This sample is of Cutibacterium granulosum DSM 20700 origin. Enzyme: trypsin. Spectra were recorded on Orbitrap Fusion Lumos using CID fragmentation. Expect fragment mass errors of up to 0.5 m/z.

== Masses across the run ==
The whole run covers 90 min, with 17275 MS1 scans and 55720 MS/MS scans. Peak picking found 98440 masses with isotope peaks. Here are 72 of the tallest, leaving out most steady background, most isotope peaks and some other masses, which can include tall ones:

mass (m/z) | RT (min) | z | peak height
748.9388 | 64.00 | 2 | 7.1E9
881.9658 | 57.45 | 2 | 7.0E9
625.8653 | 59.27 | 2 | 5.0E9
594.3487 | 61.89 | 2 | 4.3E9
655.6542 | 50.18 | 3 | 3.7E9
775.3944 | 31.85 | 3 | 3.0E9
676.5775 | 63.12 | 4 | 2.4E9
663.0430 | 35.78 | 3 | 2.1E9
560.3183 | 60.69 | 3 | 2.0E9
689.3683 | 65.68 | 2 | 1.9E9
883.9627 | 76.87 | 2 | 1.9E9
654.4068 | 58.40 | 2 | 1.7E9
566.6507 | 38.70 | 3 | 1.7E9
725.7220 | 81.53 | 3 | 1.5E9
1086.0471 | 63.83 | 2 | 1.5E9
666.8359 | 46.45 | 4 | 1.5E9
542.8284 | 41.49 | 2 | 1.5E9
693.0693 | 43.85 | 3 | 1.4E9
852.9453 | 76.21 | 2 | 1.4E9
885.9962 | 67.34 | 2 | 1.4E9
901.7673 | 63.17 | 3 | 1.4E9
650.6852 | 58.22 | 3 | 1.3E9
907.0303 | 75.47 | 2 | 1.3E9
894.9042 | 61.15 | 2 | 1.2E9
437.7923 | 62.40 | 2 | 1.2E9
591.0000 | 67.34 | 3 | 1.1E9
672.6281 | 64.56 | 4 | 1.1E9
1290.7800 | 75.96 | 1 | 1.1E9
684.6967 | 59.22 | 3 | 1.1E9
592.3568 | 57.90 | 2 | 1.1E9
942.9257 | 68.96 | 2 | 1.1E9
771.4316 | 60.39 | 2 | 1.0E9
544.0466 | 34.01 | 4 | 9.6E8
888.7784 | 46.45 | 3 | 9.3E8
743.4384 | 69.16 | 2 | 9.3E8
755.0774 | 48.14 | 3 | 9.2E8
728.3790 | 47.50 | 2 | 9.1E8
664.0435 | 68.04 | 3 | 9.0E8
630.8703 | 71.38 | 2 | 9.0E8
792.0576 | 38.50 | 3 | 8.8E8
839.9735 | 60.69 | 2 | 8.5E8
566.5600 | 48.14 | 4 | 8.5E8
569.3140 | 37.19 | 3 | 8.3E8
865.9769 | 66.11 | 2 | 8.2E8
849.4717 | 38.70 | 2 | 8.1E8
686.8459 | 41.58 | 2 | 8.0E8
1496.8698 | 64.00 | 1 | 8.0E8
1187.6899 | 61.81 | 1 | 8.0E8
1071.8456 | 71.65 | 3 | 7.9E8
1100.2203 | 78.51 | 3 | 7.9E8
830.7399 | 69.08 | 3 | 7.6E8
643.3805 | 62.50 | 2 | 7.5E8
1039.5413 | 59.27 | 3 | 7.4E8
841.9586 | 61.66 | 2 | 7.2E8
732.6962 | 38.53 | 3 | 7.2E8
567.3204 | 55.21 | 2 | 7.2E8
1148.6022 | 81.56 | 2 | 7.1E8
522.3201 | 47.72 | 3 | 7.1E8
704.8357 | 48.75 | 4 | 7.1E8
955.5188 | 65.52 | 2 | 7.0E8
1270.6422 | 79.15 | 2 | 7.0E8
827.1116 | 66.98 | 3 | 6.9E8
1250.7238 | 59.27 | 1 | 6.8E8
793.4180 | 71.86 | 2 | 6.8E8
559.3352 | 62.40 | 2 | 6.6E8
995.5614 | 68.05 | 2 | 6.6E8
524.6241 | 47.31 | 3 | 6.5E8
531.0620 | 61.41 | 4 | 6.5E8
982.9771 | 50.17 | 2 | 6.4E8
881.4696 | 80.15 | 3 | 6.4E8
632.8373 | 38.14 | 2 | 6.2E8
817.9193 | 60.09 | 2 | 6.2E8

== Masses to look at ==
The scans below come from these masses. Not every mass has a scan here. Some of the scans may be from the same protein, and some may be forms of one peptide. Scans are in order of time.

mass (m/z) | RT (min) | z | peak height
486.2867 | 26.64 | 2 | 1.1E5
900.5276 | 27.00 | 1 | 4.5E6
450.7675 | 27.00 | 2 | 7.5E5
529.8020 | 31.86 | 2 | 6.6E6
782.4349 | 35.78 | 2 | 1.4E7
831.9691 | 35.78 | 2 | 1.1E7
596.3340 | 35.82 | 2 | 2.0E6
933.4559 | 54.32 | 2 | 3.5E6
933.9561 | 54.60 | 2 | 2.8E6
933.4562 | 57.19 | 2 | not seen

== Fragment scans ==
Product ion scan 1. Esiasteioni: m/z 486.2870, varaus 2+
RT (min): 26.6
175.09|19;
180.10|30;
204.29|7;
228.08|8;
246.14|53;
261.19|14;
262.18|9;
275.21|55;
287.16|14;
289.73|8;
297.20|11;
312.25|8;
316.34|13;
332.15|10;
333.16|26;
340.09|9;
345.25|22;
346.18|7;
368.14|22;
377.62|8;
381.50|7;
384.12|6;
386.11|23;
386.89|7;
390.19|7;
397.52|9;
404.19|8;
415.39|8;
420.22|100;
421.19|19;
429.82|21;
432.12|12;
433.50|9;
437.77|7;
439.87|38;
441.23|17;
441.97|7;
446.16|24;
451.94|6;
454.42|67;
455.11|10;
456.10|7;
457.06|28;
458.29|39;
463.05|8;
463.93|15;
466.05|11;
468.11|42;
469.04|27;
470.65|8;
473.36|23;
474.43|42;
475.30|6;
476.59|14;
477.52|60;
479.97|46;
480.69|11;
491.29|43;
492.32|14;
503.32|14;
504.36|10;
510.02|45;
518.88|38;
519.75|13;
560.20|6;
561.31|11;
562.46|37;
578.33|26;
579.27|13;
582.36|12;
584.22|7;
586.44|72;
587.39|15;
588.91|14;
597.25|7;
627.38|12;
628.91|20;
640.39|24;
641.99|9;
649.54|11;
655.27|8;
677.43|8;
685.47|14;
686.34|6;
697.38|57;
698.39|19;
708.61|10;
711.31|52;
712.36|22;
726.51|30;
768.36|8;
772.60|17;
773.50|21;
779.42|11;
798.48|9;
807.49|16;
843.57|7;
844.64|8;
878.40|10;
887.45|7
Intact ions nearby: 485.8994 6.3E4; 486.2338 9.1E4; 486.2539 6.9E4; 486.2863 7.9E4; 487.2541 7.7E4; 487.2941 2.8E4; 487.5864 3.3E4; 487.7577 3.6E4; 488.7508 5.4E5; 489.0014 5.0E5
Annotated peaks: y1 +R 175.09; y2 +A 246.14; y3 +V 345.25; y4 +L 458.29; y5 +Q 586.44; y6 +V 685.47; y7 +S 772.60; y8 +A 843.57; b4 287.16; b5 +V 386.11; b7 +QL 627.38; b8 +V 726.51; y2-H2O 228.08; b5-H2O 368.14; b9-H2O 779.42; prec-H2O++ 477.52; y5 isotope 587.39; y6 isotope 686.34
Call: AGASVQLVAR
Confidence: high, 99%

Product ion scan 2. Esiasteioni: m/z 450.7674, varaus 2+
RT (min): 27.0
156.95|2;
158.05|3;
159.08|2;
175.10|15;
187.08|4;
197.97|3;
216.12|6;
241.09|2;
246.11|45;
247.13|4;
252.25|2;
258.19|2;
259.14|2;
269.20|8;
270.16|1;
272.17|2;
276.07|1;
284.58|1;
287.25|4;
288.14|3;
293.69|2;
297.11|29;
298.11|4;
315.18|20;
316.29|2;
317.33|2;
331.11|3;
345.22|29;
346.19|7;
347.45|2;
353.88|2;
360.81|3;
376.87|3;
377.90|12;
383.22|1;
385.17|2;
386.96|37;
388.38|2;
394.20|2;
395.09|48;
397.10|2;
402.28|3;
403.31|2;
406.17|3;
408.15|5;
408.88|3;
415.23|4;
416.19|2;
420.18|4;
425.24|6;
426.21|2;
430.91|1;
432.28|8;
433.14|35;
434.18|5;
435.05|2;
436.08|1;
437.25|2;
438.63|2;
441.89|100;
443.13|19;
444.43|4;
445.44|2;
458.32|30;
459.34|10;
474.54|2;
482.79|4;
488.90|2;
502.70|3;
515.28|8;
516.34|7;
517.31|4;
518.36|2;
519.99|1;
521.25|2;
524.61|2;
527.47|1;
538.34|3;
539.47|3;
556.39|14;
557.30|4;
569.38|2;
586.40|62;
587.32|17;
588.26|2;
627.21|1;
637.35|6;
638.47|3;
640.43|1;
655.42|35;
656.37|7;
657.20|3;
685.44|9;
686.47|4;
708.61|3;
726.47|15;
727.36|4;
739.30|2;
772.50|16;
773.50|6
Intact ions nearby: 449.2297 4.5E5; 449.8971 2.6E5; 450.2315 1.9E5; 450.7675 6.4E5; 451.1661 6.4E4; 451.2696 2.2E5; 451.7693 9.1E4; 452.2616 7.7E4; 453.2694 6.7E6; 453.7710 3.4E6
Against scan 1, this peptide measures about 71.04 Da lighter. The peaks in common include that scan's y1, y2, y3, y4, y5, y6 and y7. Shifted by that mass: scan 1's b4 to 216.12 (b3 here), b5 to 315.18 (b4 here), b7 to 556.39 (b6 here), b8 to 655.42 (b7 here).
Annotated peaks: y1 +R 175.10; y2 +A 246.11; y3 +V 345.22; y4 +L 458.32; y5 +Q 586.40; y6 +V 685.44; y7 +S 772.50; y7++ 386.96; b3 +GAS 216.12; b4 +V 315.18; b6 +QL 556.39; b7 +V 655.42; b8 +A 726.47; y7-H2O++ 377.90; b4-H2O 297.11; b5-H2O 425.24; b6-H2O 538.34; b7-H2O 637.35; prec-H2O++ 441.89; y4 isotope 459.34; b6 isotope 557.30; y5 isotope 587.32; b7-H2O isotope 638.47; b7 isotope 656.37; y6 isotope 686.47; b8 isotope 727.36; y7 isotope 773.50
Call: GASVQLVAR
Confidence: high, 99%

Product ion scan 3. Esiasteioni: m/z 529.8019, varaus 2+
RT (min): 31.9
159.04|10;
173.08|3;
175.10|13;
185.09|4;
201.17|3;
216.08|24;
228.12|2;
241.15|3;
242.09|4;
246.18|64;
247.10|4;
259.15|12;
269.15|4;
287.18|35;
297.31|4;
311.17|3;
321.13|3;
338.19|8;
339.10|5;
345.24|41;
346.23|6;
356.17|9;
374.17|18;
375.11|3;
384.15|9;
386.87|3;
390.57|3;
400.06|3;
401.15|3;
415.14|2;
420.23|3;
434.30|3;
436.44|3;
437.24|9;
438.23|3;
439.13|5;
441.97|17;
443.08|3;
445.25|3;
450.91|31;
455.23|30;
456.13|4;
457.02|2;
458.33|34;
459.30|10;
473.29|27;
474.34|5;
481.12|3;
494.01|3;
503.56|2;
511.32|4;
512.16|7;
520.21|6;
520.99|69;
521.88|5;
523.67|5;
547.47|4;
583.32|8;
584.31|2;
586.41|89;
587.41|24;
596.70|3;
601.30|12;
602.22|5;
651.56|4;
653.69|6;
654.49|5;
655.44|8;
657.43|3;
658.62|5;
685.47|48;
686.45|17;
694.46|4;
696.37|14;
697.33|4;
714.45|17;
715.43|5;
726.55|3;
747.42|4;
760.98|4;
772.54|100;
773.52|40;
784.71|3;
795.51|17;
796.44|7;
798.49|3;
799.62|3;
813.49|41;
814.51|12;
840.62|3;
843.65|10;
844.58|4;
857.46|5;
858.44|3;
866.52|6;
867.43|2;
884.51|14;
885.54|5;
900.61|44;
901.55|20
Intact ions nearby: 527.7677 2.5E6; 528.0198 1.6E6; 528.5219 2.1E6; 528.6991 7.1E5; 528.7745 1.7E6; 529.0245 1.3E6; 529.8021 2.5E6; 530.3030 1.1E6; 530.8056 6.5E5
Relative to scan 1, the neutral mass is about 87.03 Da heavier. Shared peaks include that scan's y1, y2, y3, y4, y5, y6, y7 and y8. Moved by the same mass: scan 1's b4 to 374.17 (b5 here), b5 to 473.29 (b6 here), b7 to 714.45 (b8 here), b8 to 813.49 (b9 here).
Annotated peaks: y1 +R 175.10; y2 +A 246.18; y3 +V 345.24; y4 +L 458.33; y5 +Q 586.41; y6 +V 685.47; y7 +S 772.54; y8 +A 843.65; y9 +G 900.61; y9++ 450.91; b2 +SA 159.04; b3 +G 216.08; b4 +A 287.18; b5 +S 374.17; b6 +V 473.29; b7 +Q 601.30; b8 +L 714.45; b9 +V 813.49; b10 +A 884.51; y9-H2O++ 441.97; b4-H2O 269.15; b5-H2O 356.17; b6-H2O 455.23; b7-H2O 583.32; b8-H2O 696.37; b9-H2O 795.51; b10-H2O 866.52; a4 259.15; prec-H2O++ 520.99; b5 isotope 375.11; b6-H2O isotope 456.13; y4 isotope 459.30; b6 isotope 474.34; y5 isotope 587.41; b7 isotope 602.22; y6 isotope 686.45; b8 isotope 715.43; y7 isotope 773.52; b9 isotope 814.51; y8 isotope 844.58; b10 isotope 885.54; y9 isotope 901.55
Call: SAGASVQLVAR
Confidence: high, 99%

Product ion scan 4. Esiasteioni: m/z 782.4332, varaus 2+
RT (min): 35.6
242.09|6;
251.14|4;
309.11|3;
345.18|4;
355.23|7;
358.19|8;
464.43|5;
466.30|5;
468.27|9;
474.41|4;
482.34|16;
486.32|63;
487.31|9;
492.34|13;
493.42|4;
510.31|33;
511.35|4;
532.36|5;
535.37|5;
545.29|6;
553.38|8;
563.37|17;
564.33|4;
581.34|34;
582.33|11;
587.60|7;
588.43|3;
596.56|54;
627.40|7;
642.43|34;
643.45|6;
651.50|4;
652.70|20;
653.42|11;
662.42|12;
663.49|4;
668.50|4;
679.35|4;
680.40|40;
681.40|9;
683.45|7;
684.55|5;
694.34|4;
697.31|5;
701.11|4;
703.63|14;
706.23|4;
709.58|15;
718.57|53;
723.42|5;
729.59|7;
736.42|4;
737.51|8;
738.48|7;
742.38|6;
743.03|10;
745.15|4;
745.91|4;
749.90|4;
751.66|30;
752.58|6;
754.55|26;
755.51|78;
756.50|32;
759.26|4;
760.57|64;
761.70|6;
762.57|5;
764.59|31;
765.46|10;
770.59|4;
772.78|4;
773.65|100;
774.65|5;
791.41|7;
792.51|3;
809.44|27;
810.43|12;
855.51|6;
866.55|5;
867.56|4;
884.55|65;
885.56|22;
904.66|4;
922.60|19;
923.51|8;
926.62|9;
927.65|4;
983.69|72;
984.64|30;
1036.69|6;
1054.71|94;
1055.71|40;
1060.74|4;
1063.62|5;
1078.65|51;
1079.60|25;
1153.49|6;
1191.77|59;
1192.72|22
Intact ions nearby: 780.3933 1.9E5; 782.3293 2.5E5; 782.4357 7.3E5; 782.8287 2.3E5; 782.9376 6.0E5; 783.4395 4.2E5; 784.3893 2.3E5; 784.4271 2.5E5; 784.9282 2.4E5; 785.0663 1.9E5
Annotated peaks: y6 486.32; y7 +R 642.43; y8 +L 755.51; y9 +E 884.55; y10 +V 983.69; y11 +A 1054.71; y12 +H 1191.77; y12++ 596.56; y14++ +TI 703.63; b5 510.31; b6 +A 581.34; b7 +V 680.40; b8 +E 809.44; b9 +L 922.60; b10 +R 1078.65; b15++ 709.58; y6-H2O 468.27; y8-H2O 737.51; y9-H2O 866.55; y11-H2O 1036.69; b3-H2O 242.09; b4-H2O 355.23; b5-H2O 492.34; b6-H2O 563.37; b7-H2O 662.42; b8-H2O 791.41; b10-H2O 1060.74; a4 345.18; a5 482.34; a6 553.38; prec-H2O++ 773.65; y6 isotope 487.31; b5-H2O isotope 493.42; b5 isotope 511.35; b6 isotope 582.33; y7 isotope 643.45; b7-H2O isotope 663.49; b7 isotope 681.40; y8 isotope 756.50; b8-H2O isotope 792.51; b8 isotope 810.43; y9 isotope 885.56; b9 isotope 923.51; y10 isotope 984.64; y11 isotope 1055.71; b10 isotope 1079.60; y12 isotope 1192.72
Call: GTTIHAVELRPGGGAK
Confidence: high, 99%

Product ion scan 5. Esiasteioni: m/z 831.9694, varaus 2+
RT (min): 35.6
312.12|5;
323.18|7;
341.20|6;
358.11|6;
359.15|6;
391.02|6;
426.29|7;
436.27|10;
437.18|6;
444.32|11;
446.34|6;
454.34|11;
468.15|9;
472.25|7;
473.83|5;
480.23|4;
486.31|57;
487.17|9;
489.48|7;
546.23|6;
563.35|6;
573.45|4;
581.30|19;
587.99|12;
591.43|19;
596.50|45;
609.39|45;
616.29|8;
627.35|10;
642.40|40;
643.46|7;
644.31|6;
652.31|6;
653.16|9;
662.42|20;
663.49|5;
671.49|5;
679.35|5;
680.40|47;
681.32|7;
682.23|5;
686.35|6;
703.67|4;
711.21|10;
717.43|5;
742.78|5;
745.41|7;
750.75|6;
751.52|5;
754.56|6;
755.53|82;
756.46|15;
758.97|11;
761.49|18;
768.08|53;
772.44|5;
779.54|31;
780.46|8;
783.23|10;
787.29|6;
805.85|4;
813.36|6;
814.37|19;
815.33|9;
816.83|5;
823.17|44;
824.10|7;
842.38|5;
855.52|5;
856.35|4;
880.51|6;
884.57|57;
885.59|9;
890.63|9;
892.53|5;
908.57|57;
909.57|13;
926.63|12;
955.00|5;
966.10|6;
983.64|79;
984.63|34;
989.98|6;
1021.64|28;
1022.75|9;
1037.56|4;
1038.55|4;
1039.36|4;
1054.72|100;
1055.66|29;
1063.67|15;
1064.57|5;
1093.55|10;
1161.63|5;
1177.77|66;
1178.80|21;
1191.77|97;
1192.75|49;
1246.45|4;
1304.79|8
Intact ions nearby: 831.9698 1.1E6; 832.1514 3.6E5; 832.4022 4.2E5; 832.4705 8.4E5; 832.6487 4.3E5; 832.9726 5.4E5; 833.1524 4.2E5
Relative to scan 4, the neutral mass is about 99.07 Da heavier. The two peak together, so the shorter may have broken off the longer in the ion source. Shared peaks include scan 4's y6, y7, y8, y9, y10, y11, y12 and y12++. Moved by the same mass: that scan's b5 to 609.39 (b6 here), b6 to 680.40 (b7 here), b7 to 779.54 (b8 here), b8 to 908.57 (b9 here), b9 to 1021.64 (b10 here).
Annotated peaks: y6 486.31; y7 +R 642.40; y8 +L 755.53; y9 +E 884.57; y10 +V 983.64; y11 +A 1054.72; y12 +H 1191.77; y12++ 596.50; y13 +I 1304.79; y13++ 653.16; b5 472.25; b6 +H 609.39; b7 +A 680.40; b8 +V 779.54; b9 +E 908.57; b10 +L 1021.64; b11 +R 1177.77; b16++ 758.97; b4-H2O 341.20; b5-H2O 454.34; b6-H2O 591.43; b7-H2O 662.42; b8-H2O 761.49; b9-H2O 890.63; a5 444.32; a9 880.51; prec-H2O++ 823.17; y6 isotope 487.17; y7 isotope 643.46; b7-H2O isotope 663.49; b7 isotope 681.32; y8 isotope 756.46; b8 isotope 780.46; y9 isotope 885.59; b9 isotope 909.57; y10 isotope 984.63; b10 isotope 1022.75; y11 isotope 1055.66; b11 isotope 1178.80; y12 isotope 1192.75
Call: VGTTIHAVELRPGGGAK
Confidence: high, 99%

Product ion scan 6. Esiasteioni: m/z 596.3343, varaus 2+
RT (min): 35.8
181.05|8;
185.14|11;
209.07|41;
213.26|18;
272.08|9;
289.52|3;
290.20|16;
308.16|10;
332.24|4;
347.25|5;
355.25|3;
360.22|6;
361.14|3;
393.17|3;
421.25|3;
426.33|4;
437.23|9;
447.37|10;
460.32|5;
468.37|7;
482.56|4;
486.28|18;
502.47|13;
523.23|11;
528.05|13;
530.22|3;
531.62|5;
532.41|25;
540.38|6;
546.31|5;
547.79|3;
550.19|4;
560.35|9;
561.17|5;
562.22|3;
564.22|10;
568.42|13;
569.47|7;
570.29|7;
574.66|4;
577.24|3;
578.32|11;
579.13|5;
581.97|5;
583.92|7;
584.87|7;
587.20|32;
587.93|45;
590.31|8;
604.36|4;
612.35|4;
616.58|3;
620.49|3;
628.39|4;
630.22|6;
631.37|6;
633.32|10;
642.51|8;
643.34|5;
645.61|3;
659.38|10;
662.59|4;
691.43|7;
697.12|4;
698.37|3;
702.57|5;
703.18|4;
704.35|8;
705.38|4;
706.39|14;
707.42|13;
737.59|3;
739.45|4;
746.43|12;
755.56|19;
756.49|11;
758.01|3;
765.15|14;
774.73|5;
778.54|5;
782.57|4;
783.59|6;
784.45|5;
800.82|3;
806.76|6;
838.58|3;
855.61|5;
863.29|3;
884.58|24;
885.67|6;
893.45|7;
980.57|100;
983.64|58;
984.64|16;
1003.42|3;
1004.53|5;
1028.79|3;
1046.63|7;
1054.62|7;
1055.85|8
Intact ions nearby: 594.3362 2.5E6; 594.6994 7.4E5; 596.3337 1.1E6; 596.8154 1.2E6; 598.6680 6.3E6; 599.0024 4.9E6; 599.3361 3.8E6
Against scan 4, the neutral mass is about 372.20 Da lighter. Shared peaks include that scan's y6, y8, y9, y10 and y11. Moved by the same mass: scan 4's b6 to 209.07 (b2 here), b7 to 308.16 (b3 here), b8 to 437.23 (b4 here), b10 to 706.39 (b6 here).
Annotated peaks: y4 332.24; y6 +PG 486.28; y8 +LR 755.56; y9 +E 884.58; y10 +V 983.64; y11 +A 1054.62; y11++ 528.05; b2 +HA 209.07; b3 +V 308.16; b4 +E 437.23; b6 +LR 706.39; b3-H2O 290.20; b5-H2O 532.41; a2 181.05; prec-H2O++ 587.20; y8 isotope 756.49; y9 isotope 885.67; y10 isotope 984.64
Call: HAVELRPGGGAK
Confidence: high, 99%

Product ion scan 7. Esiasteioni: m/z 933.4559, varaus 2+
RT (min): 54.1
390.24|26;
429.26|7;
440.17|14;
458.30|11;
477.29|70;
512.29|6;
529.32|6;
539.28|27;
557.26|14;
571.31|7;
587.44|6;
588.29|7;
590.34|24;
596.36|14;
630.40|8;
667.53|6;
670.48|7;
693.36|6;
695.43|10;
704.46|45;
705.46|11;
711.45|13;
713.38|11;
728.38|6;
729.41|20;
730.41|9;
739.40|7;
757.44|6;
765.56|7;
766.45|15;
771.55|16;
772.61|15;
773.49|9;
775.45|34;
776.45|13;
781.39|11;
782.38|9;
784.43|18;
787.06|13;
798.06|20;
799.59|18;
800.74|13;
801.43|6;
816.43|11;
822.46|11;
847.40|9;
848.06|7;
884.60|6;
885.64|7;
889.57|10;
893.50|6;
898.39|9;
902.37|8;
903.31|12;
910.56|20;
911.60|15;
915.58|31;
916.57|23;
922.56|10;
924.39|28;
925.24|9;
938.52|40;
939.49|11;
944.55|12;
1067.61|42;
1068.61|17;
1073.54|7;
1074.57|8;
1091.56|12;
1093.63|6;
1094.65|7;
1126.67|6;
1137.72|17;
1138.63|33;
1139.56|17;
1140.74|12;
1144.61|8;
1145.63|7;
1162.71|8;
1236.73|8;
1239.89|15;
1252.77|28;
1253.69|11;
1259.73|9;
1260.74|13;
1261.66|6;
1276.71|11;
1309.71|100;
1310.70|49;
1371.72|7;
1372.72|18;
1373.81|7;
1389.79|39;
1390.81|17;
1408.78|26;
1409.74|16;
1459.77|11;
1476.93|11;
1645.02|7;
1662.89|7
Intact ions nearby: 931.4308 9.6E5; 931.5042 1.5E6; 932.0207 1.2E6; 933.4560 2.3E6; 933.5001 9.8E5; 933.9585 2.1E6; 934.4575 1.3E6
Annotated peaks: y3 +WGK 390.24; y4 +S 477.29; y5 +I 590.34; y6 +N 704.46; y7 +A 775.45; y8 +Y 938.52; y9 +E 1067.61; y10 +A 1138.63; y11 +N 1252.77; y12 +G 1309.71; y13 +V 1408.78; y15++ +GE 798.06; y16++ +V 847.40; b5 458.30; b6 +V 557.26; b8 +GN 728.38; b9 +A 799.59; b11 +EY 1091.56; b12 +A 1162.71; b13 +N 1276.71; b14 +I 1389.79; b16 +SW 1662.89; y7-H2O 757.44; b6-H2O 539.28; b7-H2O 596.36; b8-NH3 711.45; b9-H2O 781.39; b10-H2O 910.56; b11-H2O 1073.54; b11-NH3 1074.57; b12-H2O 1144.61; b14-H2O 1371.72; b14-NH3 1372.72; b15-NH3 1459.77; a6 529.32; prec-H2O++ 924.39; y6 isotope 705.46; y7 isotope 776.45; b10-H2O isotope 911.60; y8 isotope 939.49; y9 isotope 1068.61; y10 isotope 1139.56; y11 isotope 1253.69; y12 isotope 1310.70; b14-NH3 isotope 1373.81; b14 isotope 1390.81; y13 isotope 1409.74
Call: ATVGEVGNAEYANISWGK
Confidence: high, 99%

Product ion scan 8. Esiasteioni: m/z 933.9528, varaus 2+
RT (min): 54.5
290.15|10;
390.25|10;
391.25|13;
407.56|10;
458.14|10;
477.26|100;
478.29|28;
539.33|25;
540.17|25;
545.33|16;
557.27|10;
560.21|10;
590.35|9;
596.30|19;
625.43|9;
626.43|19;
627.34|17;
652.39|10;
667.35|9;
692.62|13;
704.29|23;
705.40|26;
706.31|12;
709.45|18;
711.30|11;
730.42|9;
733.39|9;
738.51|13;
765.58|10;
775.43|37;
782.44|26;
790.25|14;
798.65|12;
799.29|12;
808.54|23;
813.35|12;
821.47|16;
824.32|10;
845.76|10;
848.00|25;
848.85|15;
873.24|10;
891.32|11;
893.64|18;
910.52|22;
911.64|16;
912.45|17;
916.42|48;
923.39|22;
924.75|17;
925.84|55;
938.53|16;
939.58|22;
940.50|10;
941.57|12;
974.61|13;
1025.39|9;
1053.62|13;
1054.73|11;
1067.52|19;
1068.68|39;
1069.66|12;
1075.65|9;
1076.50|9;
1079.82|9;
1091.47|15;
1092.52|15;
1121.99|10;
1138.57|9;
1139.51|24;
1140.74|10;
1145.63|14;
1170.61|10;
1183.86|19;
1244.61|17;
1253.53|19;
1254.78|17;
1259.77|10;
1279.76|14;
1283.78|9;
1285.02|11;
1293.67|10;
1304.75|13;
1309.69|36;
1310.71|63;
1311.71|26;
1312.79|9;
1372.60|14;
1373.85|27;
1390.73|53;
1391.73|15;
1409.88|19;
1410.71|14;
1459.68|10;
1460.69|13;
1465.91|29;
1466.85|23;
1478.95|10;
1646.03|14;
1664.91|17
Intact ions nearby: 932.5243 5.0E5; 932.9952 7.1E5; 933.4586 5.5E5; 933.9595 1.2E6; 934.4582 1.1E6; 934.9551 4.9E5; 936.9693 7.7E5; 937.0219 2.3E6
Relative to scan 7, this peptide measures about 0.99 Da heavier. The peaks in common include scan 7's y3, y4, y5, y6, y7, y8, y9 and y10.
Annotated peaks: y3 +WGK 390.25; y4 +S 477.26; y5 +I 590.35; y6 +N 704.29; y7 +A 775.43; y8 +Y 938.53; y9 +E 1067.52; y10 +A 1138.57; y11 +N(deam) 1253.53; y12 +G 1310.71; y13 +V 1409.88; y13++ 705.40; y15++ +GE 798.65; y16++ +V 848.00; b5 458.14; b6 +V 557.27; b11 1092.52; b14 +ANI 1390.73; b6-H2O 539.33; b7-H2O 596.30; b8-H2O 711.30; b9-H2O 782.44; b10-NH3 912.45; b14-H2O 1372.60; b15-H2O 1459.68; b15-NH3 1460.69; prec-NH3++ 925.84; y4 isotope 478.29; y12 isotope 1311.71; b14 isotope 1391.73; y13 isotope 1410.71
Call: ATVGEVGN(deam)AEYANISWGK
Confidence: medium, 65%
Close rivals: none of these, very low, 35%

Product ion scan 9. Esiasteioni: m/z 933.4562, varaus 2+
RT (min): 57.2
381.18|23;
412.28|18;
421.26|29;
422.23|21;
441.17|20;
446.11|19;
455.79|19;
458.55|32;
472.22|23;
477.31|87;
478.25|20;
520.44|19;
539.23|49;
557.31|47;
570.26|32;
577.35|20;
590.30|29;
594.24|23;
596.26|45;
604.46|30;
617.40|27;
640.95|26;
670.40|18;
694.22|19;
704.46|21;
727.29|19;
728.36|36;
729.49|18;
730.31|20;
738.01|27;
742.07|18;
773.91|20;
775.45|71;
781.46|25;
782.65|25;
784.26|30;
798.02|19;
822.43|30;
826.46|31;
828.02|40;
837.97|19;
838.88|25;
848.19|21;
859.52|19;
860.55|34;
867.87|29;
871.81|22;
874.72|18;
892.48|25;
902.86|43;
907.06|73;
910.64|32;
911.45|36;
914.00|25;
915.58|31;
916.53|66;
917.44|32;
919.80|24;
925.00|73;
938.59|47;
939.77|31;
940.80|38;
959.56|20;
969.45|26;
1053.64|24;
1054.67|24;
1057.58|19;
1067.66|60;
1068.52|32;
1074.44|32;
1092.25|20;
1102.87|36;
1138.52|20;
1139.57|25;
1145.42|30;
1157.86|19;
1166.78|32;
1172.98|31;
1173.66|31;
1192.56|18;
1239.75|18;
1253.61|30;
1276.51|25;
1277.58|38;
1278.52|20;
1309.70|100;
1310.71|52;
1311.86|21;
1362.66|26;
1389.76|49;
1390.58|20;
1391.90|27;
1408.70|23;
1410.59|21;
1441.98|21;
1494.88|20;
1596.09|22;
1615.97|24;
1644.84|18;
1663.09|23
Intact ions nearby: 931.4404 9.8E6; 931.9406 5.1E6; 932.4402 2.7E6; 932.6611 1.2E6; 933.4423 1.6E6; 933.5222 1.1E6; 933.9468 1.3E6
Same precursor as scan 7, but 3 min later. Shared peaks include scan 7's y6, y7, y8, y9, y10, y12, y13 and y15++.
Annotated peaks: y4 477.31; y5 +I 590.30; y6 +N 704.46; y7 +A 775.45; y8 +Y 938.59; y9 +E 1067.66; y10 +A 1138.52; y12 +GN 1309.70; y13 +V 1408.70; y15++ +GE 798.02; b6 557.31; b8 +GN 728.36; b13 1276.51; b14 +I 1389.76; b9-H2O 781.46; b16-H2O 1644.84; y4 isotope 478.25; b8 isotope 729.49; y8 isotope 939.77; y9 isotope 1068.52; y12 isotope 1310.71; b14 isotope 1390.58
Call: ATVGEVGNAEYANISWGK
Confidence: high, 99%

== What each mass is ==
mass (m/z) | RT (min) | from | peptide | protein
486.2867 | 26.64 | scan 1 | AGASVQLVAR | rplB
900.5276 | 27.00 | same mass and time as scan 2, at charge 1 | GASVQLVAR | rplB
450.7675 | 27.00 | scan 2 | GASVQLVAR | rplB
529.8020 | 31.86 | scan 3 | SAGASVQLVAR | rplB
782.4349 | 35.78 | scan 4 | GTTIHAVELRPGGGAK | rplB
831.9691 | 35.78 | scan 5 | VGTTIHAVELRPGGGAK | rplB
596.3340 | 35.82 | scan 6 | HAVELRPGGGAK | rplB
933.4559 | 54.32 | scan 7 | ATVGEVGNAEYANISWGK | rplB
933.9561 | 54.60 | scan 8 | ATVGEVGN(deam)AEYANISWGK (uncertain) | rplB, if the peptide is right
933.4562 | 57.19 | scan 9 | ATVGEVGNAEYANISWGK | rplB

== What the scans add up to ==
- Scans 1, 2, 3, 4, 5, 6, 7 and 9: 7 peptides of Large ribosomal subunit protein uL2 (rplB, U1F6P6). These scans cover residues 138-154, 158-168 and 191-208 of its 278 residues. Scan 8 may belong here too.